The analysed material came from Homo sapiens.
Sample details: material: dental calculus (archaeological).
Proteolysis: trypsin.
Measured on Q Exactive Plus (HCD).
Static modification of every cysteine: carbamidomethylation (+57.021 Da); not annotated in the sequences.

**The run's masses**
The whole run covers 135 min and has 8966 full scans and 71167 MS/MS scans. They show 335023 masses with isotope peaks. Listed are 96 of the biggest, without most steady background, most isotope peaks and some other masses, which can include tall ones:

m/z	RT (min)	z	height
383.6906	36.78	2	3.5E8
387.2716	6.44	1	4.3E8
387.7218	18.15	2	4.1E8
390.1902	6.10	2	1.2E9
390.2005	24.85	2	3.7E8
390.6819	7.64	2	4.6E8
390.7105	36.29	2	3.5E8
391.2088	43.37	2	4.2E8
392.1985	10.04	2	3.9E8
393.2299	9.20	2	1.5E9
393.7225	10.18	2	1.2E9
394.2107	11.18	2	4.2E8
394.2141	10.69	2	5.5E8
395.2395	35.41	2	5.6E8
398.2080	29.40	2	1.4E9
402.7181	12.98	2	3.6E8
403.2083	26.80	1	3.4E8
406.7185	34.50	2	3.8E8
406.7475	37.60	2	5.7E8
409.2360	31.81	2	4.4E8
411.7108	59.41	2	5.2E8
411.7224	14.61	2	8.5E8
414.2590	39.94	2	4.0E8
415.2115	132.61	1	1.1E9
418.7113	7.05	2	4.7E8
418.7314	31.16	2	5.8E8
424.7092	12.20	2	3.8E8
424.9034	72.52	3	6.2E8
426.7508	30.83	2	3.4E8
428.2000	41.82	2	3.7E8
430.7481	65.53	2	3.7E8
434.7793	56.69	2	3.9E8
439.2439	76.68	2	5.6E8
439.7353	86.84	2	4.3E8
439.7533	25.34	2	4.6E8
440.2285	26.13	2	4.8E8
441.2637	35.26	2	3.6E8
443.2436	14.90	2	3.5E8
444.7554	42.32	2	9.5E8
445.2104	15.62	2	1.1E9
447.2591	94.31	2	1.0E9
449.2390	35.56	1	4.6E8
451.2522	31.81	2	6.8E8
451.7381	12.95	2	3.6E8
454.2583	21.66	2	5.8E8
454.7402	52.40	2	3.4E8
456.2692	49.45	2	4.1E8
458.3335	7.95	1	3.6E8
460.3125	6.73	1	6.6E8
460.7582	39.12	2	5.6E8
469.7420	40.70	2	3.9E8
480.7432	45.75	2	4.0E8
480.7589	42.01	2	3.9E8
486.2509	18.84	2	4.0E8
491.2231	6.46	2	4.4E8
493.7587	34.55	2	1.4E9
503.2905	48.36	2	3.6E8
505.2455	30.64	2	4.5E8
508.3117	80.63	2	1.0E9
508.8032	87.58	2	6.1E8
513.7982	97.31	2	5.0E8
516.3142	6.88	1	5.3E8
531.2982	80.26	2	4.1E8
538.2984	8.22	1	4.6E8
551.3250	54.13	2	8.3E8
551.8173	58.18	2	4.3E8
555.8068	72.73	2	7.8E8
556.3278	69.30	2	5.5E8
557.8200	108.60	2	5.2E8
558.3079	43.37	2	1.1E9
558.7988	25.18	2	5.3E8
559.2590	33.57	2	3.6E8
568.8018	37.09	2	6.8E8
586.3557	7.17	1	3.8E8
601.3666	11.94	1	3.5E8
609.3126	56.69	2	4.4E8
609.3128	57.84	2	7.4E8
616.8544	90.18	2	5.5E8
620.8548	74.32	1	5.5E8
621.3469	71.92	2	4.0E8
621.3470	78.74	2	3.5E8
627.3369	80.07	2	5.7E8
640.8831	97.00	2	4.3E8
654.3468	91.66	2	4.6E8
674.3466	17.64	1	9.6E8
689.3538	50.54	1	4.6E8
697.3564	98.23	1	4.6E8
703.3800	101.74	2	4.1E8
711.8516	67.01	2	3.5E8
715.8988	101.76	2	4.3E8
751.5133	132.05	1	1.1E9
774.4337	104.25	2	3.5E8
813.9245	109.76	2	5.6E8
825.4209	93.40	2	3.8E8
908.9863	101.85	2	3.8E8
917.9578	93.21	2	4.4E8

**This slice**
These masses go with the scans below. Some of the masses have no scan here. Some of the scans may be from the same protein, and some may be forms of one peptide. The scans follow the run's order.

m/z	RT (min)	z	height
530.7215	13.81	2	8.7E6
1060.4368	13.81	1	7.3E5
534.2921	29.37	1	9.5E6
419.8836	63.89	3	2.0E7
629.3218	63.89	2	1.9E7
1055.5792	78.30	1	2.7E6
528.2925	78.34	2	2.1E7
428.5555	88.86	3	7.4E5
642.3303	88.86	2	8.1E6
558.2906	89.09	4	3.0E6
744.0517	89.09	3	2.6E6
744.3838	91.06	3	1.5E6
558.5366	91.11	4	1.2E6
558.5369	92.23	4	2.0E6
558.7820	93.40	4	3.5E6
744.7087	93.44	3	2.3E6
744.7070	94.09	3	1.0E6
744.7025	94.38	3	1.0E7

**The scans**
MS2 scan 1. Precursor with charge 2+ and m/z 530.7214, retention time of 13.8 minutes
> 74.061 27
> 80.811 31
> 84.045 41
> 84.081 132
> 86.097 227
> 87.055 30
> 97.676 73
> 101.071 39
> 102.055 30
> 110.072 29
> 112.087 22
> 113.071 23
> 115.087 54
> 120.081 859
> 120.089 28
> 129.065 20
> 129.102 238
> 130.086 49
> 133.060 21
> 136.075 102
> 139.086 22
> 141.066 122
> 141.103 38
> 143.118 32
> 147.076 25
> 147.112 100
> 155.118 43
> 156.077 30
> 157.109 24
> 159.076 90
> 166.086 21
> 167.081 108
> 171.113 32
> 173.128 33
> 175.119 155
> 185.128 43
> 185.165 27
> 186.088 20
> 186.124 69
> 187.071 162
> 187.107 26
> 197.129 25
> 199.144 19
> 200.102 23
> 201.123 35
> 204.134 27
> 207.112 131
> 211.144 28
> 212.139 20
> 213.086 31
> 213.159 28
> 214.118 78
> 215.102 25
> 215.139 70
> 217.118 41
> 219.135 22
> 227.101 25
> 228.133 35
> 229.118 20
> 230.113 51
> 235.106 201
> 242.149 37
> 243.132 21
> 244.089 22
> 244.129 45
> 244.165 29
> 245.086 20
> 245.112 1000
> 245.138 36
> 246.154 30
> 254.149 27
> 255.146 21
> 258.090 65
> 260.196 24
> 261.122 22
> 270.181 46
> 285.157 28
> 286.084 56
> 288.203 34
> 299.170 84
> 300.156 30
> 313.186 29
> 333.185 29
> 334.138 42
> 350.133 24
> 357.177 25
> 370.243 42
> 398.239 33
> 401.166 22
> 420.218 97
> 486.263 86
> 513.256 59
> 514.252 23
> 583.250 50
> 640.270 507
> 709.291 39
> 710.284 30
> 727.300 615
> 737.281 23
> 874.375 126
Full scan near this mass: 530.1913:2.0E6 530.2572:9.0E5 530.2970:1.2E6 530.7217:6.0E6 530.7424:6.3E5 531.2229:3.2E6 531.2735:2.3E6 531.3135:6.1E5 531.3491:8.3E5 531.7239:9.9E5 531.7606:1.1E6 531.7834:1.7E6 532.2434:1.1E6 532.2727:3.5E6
Best hit: ADFSGM(diox)SSAR - very likely
From: Serpin B10 (SERPINB10, P48595)
Annotated peaks: 112.09 is R-NH3 immonium | 120.08 is F immonium | 157.11 is y1-H2O | 159.08 is a2 | 175.12 is y1 | 187.07 is b2 | 246.15 is y2 | 333.19 is y3 | 334.14 is b3 | 350.13 is internal DFS | 420.22 is y4 | 583.25 is y5 | 640.27 is y6 | 709.29 is y7-H2O | 710.28 is y7-NH3 | 727.30 is y7 | 874.38 is y8

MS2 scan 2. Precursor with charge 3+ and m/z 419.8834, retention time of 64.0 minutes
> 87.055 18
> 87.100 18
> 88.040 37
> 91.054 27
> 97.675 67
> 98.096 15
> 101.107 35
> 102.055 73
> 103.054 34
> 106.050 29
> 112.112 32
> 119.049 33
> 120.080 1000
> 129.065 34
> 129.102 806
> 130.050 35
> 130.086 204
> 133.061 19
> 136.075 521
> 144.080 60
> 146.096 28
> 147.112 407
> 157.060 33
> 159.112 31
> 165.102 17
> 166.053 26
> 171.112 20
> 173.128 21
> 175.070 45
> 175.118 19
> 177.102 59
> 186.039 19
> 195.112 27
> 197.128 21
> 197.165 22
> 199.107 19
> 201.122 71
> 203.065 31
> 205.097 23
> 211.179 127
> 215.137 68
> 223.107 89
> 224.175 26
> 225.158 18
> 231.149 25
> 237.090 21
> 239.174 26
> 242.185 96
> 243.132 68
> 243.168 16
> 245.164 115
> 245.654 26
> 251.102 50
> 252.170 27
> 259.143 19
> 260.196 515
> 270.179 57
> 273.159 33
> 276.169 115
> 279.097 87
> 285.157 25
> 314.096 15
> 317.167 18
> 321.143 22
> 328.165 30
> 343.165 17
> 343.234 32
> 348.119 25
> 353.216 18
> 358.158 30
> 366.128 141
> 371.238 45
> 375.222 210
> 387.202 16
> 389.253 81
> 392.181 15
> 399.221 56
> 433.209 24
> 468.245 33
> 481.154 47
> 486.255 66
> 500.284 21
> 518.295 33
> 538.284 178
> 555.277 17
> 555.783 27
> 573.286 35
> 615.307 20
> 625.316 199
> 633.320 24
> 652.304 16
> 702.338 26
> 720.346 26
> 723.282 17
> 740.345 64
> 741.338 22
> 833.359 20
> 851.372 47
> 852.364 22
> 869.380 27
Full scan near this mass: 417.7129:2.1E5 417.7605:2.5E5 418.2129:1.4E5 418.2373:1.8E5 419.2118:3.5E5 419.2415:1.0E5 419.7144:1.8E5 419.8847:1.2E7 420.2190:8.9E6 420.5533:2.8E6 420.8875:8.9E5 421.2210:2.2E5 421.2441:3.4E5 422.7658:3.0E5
Best hit: FKLEDSYDLK - near certain
From: Serpin B10 (SERPINB10, P48595)
Annotated peaks: 88.04 is D immonium | 101.11 is K immonium | 102.06 is E immonium | 120.08 is F immonium | 129.10 is y1-H2O | 130.09 is y1-NH3 | 136.08 is Y immonium | 147.11 is y1 | 175.07 is internal DS-CO | 203.07 is internal DS | 215.14 is internal LE-CO | 223.11 is internal SY-CO | 242.19 is y2-H2O | 243.13 is internal LE | 243.17 is y2-NH3 | 251.10 is internal SY | 259.14 is b2-NH3 | 260.20 is y2 | 276.17 is b2 | 279.10 is internal YD | 317.17 is b5^2+ | 348.12 is internal DSY-H2O | 358.16 is internal LED | 366.13 is internal DSY | 375.22 is y3 | 389.25 is b3 | 392.18 is internal YDL | 433.21 is b7-H2O^2+ | 481.15 is internal DSYD | 486.26 is internal KLED | 500.28 is b4-H2O | 518.30 is b4 | 538.28 is y4 | 555.78 is y9^2+ | 615.31 is b5-H2O | 625.32 is y5 | 633.32 is b5 | 702.34 is b6-H2O | 720.35 is b6 | 740.35 is y6 | 851.37 is y7-H2O | 852.36 is y7-NH3 | 869.38 is y7

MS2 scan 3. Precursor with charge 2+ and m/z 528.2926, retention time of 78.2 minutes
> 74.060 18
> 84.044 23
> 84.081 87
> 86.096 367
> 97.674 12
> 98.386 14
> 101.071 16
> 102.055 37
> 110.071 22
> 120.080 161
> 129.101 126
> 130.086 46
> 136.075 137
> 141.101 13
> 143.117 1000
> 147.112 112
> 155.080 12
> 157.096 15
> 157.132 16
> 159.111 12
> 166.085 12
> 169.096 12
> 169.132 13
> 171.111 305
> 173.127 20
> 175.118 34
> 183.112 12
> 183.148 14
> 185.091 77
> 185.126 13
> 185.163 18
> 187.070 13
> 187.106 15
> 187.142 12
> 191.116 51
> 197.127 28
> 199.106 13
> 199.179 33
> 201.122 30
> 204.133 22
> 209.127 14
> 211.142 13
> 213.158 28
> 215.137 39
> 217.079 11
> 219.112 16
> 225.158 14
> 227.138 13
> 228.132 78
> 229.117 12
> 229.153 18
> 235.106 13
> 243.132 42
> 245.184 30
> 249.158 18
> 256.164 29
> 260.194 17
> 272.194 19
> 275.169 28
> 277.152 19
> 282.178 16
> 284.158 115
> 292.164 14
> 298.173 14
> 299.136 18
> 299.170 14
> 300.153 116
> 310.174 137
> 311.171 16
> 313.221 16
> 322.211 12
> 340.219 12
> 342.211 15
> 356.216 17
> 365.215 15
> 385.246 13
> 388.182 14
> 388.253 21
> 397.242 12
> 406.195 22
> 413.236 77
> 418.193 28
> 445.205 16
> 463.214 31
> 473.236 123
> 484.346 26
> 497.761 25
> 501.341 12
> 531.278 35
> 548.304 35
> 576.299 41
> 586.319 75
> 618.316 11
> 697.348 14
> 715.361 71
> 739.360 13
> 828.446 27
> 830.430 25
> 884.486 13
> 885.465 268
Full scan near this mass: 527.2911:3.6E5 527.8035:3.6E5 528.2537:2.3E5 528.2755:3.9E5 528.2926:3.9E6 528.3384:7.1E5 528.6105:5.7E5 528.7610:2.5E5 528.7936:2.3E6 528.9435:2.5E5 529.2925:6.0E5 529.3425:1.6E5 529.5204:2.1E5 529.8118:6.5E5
Best hit: AVGLQ(deam)LYYK - near certain
From: Serpin B10 (SERPINB10, P48595)
Annotated peaks: 84.08 is K-NH3 immonium | 86.10 is L/I immonium | 129.10 is y1-H2O | 130.09 is y1-NH3 | 136.08 is Y immonium | 143.12 is a2 | 147.11 is y1 | 157.10 is internal VG | 171.11 is b2 | 215.14 is internal LQ(deam)-CO | 228.13 is b3 | 243.13 is internal LQ(deam) | 249.16 is internal LY-CO | 277.15 is internal LY | 292.16 is y2-H2O | 300.15 is internal GLQ(deam) | 310.17 is y2 | 356.22 is internal LQ(deam)L | 406.20 is internal Q(deam)LY | 413.24 is internal GLQ(deam)L | 473.24 is y3 | 586.32 is y4 | 715.36 is y5 | 828.45 is y6 | 885.47 is y7

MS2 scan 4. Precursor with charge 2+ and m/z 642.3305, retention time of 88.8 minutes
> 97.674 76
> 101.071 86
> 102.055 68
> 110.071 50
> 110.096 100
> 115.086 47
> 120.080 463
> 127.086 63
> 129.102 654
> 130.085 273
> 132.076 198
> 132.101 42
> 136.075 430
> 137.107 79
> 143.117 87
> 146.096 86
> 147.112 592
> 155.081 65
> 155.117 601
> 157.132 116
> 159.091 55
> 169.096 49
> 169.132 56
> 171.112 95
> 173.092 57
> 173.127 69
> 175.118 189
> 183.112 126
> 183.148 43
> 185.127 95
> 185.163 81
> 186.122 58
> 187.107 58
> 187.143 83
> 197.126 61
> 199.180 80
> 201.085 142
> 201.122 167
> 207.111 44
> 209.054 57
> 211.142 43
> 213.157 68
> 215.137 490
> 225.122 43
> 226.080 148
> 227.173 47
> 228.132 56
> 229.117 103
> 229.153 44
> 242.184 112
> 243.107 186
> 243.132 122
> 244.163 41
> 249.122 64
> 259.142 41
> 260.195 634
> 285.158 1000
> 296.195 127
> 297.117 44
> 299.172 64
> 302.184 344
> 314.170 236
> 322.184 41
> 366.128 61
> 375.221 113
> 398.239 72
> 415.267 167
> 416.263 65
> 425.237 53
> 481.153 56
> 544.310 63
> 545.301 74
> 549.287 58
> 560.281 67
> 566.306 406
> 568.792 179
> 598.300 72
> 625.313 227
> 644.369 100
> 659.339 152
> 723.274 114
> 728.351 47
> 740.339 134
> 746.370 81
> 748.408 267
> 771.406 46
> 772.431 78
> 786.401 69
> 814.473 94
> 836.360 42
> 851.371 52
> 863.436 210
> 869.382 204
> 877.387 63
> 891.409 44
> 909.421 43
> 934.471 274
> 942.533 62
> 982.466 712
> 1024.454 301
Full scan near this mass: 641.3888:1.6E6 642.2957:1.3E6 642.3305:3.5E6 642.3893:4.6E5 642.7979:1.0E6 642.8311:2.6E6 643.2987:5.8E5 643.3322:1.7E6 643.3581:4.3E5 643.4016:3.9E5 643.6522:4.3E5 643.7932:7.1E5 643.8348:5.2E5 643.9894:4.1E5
Compared with scan 2, this peptide measures about 26.02 Da heavier. Recurring here: scan 2's y1, y2, y3, y5, y6 and y7. Moved by the same mass: scan 2's b2 to 302.18, b3 to 415.27, b4 to 544.31, b5 to 659.34, b6 to 746.37.
Best hit: (+26)-FKLEDSYDLK - very likely
From: Serpin B10 (SERPINB10, P48595)
Annotated peaks: 102.06 is E immonium | 120.08 is F immonium | 129.10 is y1-H2O | 130.09 is y1-NH3 | 136.08 is Y immonium | 146.10 is a1 | 147.11 is y1 | 201.12 is internal DL-CO | 215.14 is internal LE-CO | 225.12 is internal LE-H2O | 229.12 is internal DL | 242.18 is y2-H2O | 243.13 is internal LE | 260.20 is y2 | 285.16 is b2-NH3 | 302.18 is b2 | 366.13 is internal DSY | 375.22 is y3 | 398.24 is b3-NH3 | 415.27 is b3 | 481.15 is internal DSYD | 544.31 is b4 | 625.31 is y5 | 659.34 is b5 | 728.35 is b6-H2O | 740.34 is y6 | 746.37 is b6 | 851.37 is y7-H2O | 869.38 is y7 | 909.42 is b7 | 982.47 is y8 | 1024.45 is b8

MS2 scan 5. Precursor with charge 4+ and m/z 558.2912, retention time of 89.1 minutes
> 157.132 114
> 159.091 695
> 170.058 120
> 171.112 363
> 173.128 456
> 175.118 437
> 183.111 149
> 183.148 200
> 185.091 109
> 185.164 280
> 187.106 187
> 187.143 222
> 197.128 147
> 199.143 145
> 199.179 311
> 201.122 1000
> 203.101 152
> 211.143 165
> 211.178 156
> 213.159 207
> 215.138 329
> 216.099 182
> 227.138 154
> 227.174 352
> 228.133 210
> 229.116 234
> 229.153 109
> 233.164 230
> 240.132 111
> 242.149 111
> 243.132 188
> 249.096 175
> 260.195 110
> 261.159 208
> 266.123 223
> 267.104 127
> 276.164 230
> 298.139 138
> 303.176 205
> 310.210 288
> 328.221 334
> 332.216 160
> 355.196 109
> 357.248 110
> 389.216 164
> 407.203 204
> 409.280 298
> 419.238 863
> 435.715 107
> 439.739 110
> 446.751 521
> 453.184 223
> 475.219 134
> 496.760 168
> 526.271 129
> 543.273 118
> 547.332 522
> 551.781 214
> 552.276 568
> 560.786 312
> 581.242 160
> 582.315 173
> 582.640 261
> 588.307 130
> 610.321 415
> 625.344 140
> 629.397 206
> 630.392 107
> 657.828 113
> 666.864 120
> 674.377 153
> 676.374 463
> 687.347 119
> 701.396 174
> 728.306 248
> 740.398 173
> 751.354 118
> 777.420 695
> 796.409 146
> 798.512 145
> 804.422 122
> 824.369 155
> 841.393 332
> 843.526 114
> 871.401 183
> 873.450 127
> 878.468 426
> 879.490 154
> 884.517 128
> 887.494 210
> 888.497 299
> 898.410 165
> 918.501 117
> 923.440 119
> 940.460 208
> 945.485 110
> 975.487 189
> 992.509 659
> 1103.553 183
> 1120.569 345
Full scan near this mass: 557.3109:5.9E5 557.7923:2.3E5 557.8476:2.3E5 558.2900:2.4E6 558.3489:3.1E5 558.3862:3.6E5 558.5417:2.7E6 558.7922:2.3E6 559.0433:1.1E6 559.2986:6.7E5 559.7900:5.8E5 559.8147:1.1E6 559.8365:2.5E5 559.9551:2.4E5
Best hit: GIWEHQFLVQNTTEKPFR - near certain
From: Serpin B10 (SERPINB10, P48595)
Annotated peaks: 159.09 is W immonium | 171.11 is b2 | 175.12 is y1 | 355.20 is internal EKP | 389.22 is y6^2+ | 419.24 is y3 | 439.74 is y7^2+ | 453.18 is internal WEH | 496.76 is y8^2+ | 526.27 is internal HQFL | 547.33 is y4 | 551.78 is y9-H2O^2+ | 552.28 is y9-NH3^2+ | 560.79 is y9^2+ | 581.24 is internal WEHQ | 610.32 is y10^2+ | 666.86 is y11^2+ | 676.37 is y5 | 687.35 is y16^3+ | 740.40 is y12^2+ | 751.35 is b6 | 777.42 is y6 | 804.42 is y13^2+ | 878.47 is y7 | 898.41 is b7 | 975.49 is y8-NH3 | 992.51 is y8 | 1103.55 is y9-NH3 | 1120.57 is y9

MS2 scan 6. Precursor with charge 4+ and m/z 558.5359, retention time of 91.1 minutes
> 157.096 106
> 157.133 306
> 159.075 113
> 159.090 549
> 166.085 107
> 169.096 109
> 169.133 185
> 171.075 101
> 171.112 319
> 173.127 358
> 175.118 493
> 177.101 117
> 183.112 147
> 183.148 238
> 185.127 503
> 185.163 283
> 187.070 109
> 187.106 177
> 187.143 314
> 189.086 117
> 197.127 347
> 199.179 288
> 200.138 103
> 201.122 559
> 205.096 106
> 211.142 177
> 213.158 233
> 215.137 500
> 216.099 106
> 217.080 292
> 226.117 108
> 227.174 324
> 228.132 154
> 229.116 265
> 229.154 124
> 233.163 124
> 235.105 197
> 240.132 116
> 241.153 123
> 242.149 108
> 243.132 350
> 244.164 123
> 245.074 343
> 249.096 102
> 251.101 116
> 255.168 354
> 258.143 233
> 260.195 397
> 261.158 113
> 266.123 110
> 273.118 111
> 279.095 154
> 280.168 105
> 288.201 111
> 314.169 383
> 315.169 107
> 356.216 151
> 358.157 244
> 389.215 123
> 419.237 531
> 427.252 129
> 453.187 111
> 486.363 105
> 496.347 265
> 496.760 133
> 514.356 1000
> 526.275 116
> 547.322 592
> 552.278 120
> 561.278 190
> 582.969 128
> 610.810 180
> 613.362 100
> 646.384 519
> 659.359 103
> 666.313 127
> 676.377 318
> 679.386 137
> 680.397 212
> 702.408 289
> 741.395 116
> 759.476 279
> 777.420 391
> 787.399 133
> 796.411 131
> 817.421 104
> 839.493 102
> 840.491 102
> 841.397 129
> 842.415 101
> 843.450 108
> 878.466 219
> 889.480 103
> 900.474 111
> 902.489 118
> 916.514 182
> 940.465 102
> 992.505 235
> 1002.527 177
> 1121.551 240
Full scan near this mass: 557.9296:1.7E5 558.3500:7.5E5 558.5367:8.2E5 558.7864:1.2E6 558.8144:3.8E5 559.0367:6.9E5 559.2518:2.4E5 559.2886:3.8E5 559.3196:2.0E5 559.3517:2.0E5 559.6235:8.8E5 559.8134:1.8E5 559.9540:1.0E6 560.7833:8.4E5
Compared with scan 5, this peptide measures about 0.98 Da heavier. Shared peaks include scan 5's y1, y3, y5, y6, y6^2+, y7, y8 and y8^2+. Shifted by that mass, divided by the ion's charge: that scan's y9 to 1121.55, y9^2+ to 561.28, y10^2+ to 610.81.
Best hit: GIWEHQFLVQ(deam)NTTEKPFR - near certain
From: Serpin B10 (SERPINB10, P48595)
Annotated peaks: 159.09 is W immonium | 171.11 is b2 | 175.12 is y1 | 183.11 is y4^3+ | 389.22 is y6^2+ | 419.24 is y3 | 496.76 is y8^2+ | 552.28 is y9-H2O^2+ | 561.28 is y9^2+ | 610.81 is y10^2+ | 676.38 is y5 | 777.42 is y6 | 796.41 is y13-NH3^2+ | 878.47 is y7 | 992.51 is y8 | 1121.55 is y9

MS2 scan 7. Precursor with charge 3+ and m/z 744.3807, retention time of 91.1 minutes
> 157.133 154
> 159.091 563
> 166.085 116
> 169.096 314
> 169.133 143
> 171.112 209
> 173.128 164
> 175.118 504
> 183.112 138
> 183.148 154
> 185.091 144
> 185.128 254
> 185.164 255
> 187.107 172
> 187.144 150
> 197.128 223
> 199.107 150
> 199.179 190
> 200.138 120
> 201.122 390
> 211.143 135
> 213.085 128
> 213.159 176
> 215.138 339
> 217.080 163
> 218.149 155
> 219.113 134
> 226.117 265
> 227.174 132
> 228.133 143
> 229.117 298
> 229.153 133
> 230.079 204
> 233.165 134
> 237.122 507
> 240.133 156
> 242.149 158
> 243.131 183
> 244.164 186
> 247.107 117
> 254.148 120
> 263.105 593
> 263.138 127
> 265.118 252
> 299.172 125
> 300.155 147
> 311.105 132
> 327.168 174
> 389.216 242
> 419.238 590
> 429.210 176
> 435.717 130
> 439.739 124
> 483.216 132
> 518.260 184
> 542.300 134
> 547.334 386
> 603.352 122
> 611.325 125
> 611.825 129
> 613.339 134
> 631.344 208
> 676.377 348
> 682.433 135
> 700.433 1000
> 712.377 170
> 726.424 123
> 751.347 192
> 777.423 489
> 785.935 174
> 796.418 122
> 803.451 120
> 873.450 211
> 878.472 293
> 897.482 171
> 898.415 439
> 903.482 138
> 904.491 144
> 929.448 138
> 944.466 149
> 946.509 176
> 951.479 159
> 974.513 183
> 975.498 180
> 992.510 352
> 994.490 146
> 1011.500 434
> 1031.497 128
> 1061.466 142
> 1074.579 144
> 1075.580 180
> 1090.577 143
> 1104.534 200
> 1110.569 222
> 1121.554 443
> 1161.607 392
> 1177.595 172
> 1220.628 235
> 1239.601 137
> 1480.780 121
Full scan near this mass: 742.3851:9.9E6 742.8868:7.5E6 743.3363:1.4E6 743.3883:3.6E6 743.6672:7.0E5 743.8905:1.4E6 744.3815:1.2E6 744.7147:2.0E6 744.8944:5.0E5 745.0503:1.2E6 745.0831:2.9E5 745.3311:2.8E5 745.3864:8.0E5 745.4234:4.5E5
Same neutral mass as scan 6, at another charge and at about the same time. Recurring here: that scan's y1, y3, y5, y6, y6^2+, y7, y8 and y9.
Best hit: GIWEHQFLVQ(deam)NTTEKPFR - near certain
From: Serpin B10 (SERPINB10, P48595)
Annotated peaks: 159.09 is W immonium | 171.11 is b2 | 175.12 is y1 | 389.22 is y6^2+ | 419.24 is y3 | 429.21 is internal IWE | 439.74 is y7^2+ | 547.33 is y4 | 676.38 is y5 | 751.35 is b6 | 777.42 is y6 | 873.45 is y14^2+ | 878.47 is y7 | 898.42 is b7 | 929.45 is y15-NH3^2+ | 974.51 is y8-H2O | 975.50 is y8-NH3 | 992.51 is y8 | 1011.50 is b8 | 1104.53 is y9-NH3 | 1110.57 is b9 | 1121.55 is y9 | 1220.63 is y10 | 1239.60 is b10 | 1480.78 is y12

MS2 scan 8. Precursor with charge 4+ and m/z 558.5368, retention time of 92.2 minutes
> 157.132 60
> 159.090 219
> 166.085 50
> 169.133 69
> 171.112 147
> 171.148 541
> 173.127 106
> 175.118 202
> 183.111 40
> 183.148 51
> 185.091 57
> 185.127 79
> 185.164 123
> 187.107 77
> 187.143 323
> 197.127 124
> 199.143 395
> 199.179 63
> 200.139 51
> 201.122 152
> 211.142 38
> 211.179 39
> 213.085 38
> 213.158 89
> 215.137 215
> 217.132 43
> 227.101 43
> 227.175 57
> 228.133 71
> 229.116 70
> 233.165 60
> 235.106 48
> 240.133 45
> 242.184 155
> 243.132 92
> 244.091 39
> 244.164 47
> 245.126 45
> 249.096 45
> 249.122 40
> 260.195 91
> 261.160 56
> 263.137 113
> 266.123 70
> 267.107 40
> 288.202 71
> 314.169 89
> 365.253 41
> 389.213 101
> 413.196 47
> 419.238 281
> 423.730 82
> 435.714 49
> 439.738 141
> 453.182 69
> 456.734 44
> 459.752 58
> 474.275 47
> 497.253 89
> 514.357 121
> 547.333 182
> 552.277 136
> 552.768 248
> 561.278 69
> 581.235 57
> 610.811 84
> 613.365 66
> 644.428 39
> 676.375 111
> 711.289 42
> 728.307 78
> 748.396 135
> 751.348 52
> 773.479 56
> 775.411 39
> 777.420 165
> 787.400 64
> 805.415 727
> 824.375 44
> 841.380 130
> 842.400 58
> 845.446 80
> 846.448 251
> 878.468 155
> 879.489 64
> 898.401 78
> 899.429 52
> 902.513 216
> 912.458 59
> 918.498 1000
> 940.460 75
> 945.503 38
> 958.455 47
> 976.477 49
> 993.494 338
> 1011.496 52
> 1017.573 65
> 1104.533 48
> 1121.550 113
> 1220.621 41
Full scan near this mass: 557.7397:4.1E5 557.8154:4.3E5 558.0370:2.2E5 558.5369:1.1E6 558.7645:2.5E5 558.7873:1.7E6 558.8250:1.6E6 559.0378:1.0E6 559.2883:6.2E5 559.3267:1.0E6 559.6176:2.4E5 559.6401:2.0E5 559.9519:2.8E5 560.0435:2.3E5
Same neutral mass as scan 7, in a different charge state. A modification may sit on another residue here, which would move the fragments between the two sites. The peaks in common include scan 7's y4, y5, y6, y6^2+, y7, y7^2+, y9 and y10.
Best hit: GIWEHQFLVQN(deam)TTEKPFR - near certain
From: Serpin B10 (SERPINB10, P48595)
Annotated peaks: 159.09 is W immonium | 171.11 is b2 | 175.12 is y1 | 389.21 is y6^2+ | 419.24 is y3 | 439.74 is y7^2+ | 453.18 is internal WEH | 497.25 is y8^2+ | 547.33 is y4 | 552.28 is y9-H2O^2+ | 552.77 is y9-NH3^2+ | 561.28 is y9^2+ | 610.81 is y10^2+ | 676.38 is y5 | 751.35 is b6 | 777.42 is y6 | 878.47 is y7 | 976.48 is y8-NH3 | 993.49 is y8 | 1011.50 is b8 | 1104.53 is y9-NH3 | 1121.55 is y9 | 1220.62 is y10

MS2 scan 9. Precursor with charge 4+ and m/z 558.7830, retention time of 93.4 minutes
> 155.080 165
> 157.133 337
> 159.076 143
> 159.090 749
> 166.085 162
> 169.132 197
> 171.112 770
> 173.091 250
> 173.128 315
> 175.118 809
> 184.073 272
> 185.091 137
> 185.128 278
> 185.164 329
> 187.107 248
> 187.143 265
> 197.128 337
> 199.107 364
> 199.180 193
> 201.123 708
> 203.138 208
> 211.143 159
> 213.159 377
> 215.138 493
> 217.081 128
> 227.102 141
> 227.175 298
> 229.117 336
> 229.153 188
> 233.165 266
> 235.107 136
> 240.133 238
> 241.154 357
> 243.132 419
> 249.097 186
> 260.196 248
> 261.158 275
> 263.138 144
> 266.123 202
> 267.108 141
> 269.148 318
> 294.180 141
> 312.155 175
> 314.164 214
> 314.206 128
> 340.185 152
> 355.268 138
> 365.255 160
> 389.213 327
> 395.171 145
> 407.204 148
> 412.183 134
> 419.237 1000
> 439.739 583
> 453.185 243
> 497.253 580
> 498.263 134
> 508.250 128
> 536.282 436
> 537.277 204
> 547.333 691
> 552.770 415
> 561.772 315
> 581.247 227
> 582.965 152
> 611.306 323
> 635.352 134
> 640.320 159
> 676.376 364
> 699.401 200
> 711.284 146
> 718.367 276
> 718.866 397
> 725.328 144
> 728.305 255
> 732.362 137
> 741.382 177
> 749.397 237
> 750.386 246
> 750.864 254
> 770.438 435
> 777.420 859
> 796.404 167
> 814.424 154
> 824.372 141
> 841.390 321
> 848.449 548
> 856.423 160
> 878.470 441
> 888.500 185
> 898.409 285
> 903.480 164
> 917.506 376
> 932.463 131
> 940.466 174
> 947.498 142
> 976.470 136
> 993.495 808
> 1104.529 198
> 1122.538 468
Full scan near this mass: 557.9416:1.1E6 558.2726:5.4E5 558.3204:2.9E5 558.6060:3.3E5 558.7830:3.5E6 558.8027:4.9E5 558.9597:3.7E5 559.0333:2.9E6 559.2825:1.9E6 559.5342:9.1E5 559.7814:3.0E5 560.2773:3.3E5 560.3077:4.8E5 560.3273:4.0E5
Against scan 7, this peptide measures about 0.98 Da heavier. Recurring here: scan 7's y1, y3, y4, y5, y6, y6^2+, y7 and y7^2+. Shifted by that mass: that scan's y8 to 993.50, y9 to 1122.54.
Best hit: GIWEHQFLVQ(deam)N(deam)TTEKPFR - near certain
From: Serpin B10 (SERPINB10, P48595)
Annotated peaks: 159.09 is W immonium | 171.11 is b2 | 175.12 is y1 | 389.21 is y6^2+ | 419.24 is y3 | 439.74 is y7^2+ | 453.19 is internal WEH | 497.25 is y8^2+ | 537.28 is y13^3+ | 547.33 is y4 | 552.77 is y9-H2O^2+ | 561.77 is y9^2+ | 581.25 is internal WEHQ | 582.97 is y14^3+ | 611.31 is y10^2+ | 676.38 is y5 | 741.38 is y12^2+ | 777.42 is y6 | 796.40 is y13-H2O^2+ | 878.47 is y7 | 898.41 is b7 | 976.47 is y8-NH3 | 993.50 is y8 | 1104.53 is y9-H2O | 1122.54 is y9

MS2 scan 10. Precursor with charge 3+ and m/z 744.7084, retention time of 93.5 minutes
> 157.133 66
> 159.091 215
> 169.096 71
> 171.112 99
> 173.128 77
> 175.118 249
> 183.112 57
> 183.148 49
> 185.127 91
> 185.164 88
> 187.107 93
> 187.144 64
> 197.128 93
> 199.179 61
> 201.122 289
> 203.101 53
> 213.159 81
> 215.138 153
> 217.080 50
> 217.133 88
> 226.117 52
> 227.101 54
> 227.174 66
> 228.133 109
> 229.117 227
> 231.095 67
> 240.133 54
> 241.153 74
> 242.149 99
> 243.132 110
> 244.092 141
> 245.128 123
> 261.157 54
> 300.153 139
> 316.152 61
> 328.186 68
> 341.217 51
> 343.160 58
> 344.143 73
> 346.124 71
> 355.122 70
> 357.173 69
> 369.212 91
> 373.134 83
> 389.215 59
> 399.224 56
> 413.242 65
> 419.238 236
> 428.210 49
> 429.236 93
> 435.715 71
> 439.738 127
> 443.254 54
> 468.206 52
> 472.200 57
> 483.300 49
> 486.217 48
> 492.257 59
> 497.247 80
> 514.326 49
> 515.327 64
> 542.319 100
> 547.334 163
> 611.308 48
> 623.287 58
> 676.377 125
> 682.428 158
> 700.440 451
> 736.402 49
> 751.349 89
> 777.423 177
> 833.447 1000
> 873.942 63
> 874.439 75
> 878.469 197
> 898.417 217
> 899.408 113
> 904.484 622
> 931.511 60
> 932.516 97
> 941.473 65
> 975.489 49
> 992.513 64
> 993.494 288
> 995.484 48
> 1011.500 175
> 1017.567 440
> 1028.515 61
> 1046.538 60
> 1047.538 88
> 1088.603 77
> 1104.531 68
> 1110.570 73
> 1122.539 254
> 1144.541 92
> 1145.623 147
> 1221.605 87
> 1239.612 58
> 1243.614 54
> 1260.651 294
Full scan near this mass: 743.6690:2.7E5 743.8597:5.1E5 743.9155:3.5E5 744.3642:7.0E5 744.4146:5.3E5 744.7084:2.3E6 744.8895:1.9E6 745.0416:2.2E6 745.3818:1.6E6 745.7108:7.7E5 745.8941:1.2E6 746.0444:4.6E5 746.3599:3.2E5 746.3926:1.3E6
The same neutral mass as scan 9, in a different charge state and at about the same time. Shared peaks include scan 9's y6, y6^2+, y7, y7^2+, y8, y8^2+, y9 and y10^2+.
Best hit: GIWEHQFLVQ(deam)N(deam)TTEKPFR - near certain
From: Serpin B10 (SERPINB10, P48595)
Annotated peaks: 159.09 is W immonium | 171.11 is b2 | 175.12 is y1 | 344.14 is internal VQ(deam)N(deam) | 346.12 is internal Q(deam)N(deam)T | 389.22 is y6^2+ | 419.24 is y3 | 439.74 is y7^2+ | 497.25 is y8^2+ | 547.33 is y4 | 611.31 is y10^2+ | 623.29 is b5 | 676.38 is y5 | 751.35 is b6 | 777.42 is y6 | 873.94 is y14^2+ | 874.44 is y14^2+ isotope | 878.47 is y7 | 898.42 is b7 | 975.49 is y8-H2O | 993.49 is y8 | 1011.50 is b8 | 1104.53 is y9-H2O | 1110.57 is b9 | 1122.54 is y9 | 1221.61 is y10 | 1239.61 is b10

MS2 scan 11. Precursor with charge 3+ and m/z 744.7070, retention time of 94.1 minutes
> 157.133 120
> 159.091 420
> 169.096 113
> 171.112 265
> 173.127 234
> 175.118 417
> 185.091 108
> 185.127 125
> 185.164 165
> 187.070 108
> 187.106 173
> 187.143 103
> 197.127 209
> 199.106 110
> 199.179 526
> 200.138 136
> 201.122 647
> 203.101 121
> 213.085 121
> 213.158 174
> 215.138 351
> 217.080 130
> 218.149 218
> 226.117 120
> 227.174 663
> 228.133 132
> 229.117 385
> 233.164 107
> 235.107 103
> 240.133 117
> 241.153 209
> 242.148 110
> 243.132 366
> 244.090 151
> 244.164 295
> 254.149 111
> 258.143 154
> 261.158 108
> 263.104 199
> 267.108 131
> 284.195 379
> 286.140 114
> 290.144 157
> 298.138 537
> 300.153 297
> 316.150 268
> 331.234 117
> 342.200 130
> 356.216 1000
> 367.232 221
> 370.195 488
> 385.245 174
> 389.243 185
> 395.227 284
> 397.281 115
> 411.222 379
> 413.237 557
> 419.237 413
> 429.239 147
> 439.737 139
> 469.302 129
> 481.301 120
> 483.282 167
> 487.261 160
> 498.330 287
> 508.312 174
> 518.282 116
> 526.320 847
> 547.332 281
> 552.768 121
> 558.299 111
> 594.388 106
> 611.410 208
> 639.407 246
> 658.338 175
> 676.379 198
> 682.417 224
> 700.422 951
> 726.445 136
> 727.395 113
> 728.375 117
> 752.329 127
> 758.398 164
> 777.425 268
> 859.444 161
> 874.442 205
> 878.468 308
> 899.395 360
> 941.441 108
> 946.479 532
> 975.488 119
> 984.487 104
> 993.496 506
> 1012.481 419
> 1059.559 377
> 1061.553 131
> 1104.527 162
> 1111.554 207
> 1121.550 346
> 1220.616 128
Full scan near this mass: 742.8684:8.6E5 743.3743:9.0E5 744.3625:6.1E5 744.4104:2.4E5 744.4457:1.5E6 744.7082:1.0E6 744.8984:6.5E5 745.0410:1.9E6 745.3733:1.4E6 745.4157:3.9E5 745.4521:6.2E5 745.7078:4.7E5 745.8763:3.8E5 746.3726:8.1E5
The same neutral mass as scan 9, in a different charge state. A modification may sit on another residue here, which would move the fragments between the two sites. The peaks in common include scan 9's y1, y3, y4, y5, y6, y7, y7^2+ and y8.
Best hit: GIWEHQ(deam)FLVQN(deam)TTEKPFR - very likely
From: Serpin B10 (SERPINB10, P48595)
Annotated peaks: 159.09 is W immonium | 171.11 is b2 | 175.12 is y1 | 419.24 is y3 | 439.74 is y7^2+ | 547.33 is y4 | 552.77 is y9-NH3^2+ | 676.38 is y5 | 752.33 is b6 | 777.43 is y6 | 878.47 is y7 | 899.40 is b7 | 975.49 is y8-H2O | 984.49 is a8 | 993.50 is y8 | 1012.48 is b8 | 1104.53 is y9-NH3 | 1111.55 is b9 | 1121.55 is y9 | 1220.62 is y10

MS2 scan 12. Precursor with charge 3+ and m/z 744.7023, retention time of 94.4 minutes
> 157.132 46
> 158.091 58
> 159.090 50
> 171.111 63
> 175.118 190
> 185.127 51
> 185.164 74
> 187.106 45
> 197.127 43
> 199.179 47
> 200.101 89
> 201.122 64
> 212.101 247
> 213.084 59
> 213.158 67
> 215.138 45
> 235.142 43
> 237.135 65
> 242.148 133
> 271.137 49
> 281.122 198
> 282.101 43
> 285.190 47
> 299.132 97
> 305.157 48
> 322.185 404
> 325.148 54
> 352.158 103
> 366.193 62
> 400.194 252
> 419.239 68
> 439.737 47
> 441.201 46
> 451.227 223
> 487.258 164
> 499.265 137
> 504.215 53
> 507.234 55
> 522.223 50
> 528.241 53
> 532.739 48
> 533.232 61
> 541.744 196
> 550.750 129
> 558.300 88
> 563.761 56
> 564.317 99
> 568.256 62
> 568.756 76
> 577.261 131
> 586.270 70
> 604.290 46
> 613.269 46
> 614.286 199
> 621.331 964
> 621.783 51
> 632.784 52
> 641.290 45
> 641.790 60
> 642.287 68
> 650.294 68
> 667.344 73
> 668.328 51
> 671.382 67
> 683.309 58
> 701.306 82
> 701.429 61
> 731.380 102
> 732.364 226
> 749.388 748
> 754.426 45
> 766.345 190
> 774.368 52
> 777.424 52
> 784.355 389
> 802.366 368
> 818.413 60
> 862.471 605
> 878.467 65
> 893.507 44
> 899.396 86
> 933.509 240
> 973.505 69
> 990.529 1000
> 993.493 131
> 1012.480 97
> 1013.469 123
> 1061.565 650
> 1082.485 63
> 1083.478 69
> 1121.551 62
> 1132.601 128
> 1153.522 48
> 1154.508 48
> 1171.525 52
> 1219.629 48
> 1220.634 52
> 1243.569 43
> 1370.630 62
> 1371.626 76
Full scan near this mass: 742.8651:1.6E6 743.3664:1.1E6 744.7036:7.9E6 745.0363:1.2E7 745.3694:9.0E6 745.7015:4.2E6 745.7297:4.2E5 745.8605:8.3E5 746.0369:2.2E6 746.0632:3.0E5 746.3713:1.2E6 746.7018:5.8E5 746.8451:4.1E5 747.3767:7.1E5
Same precursor as scan 11 and at about the same time. The peaks in common include scan 11's b8, y1, y3, y6, y7, y7^2+, y8 and y9.
Best hit: GIWEHQ(deam)FLVQN(deam)TTEKPFR - likely
From: Serpin B10 (SERPINB10, P48595), if the peptide is right
Annotated peaks: 158.09 is y1-NH3 | 159.09 is W immonium | 171.11 is b2 | 175.12 is y1 | 305.16 is y2-NH3 | 322.19 is y2 | 419.24 is y3 | 439.74 is y7^2+ | 441.20 is b7-H2O^2+ | 777.42 is y6 | 878.47 is y7 | 899.40 is b7 | 993.49 is y8 | 1012.48 is b8 | 1121.55 is y9

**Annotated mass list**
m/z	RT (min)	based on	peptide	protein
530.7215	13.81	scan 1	ADFSGM(diox)SSAR	SERPINB10
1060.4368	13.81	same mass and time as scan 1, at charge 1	ADFSGM(diox)SSAR	SERPINB10
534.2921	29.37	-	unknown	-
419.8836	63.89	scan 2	FKLEDSYDLK	SERPINB10
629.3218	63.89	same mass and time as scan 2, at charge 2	FKLEDSYDLK	SERPINB10
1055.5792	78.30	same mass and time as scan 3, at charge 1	AVGLQ(deam)LYYK	SERPINB10
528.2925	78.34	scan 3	AVGLQ(deam)LYYK	SERPINB10
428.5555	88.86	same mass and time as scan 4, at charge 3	(+26)-FKLEDSYDLK	SERPINB10
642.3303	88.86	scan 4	(+26)-FKLEDSYDLK	SERPINB10
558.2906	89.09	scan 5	GIWEHQFLVQNTTEKPFR	SERPINB10
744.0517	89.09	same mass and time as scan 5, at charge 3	GIWEHQFLVQNTTEKPFR	SERPINB10
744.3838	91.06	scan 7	GIWEHQFLVQ(deam)NTTEKPFR	SERPINB10
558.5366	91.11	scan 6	GIWEHQFLVQ(deam)NTTEKPFR	SERPINB10
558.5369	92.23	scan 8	GIWEHQFLVQN(deam)TTEKPFR	SERPINB10
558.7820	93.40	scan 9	GIWEHQFLVQ(deam)N(deam)TTEKPFR	SERPINB10
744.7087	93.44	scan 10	GIWEHQFLVQ(deam)N(deam)TTEKPFR	SERPINB10
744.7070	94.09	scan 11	GIWEHQ(deam)FLVQN(deam)TTEKPFR	SERPINB10
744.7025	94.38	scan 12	GIWEHQ(deam)FLVQN(deam)TTEKPFR (uncertain)	SERPINB10, if the peptide is right

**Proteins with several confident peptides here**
- Scans 1, 2, 3, 4, 5, 6, 7, 8, 9, 10 and 11: 4 peptides of Serpin B10 (SERPINB10, P48595). These scans cover residues 191-208, 236-244, 294-303 and 320-329 of its 397 residues. Scan 12 may belong here too.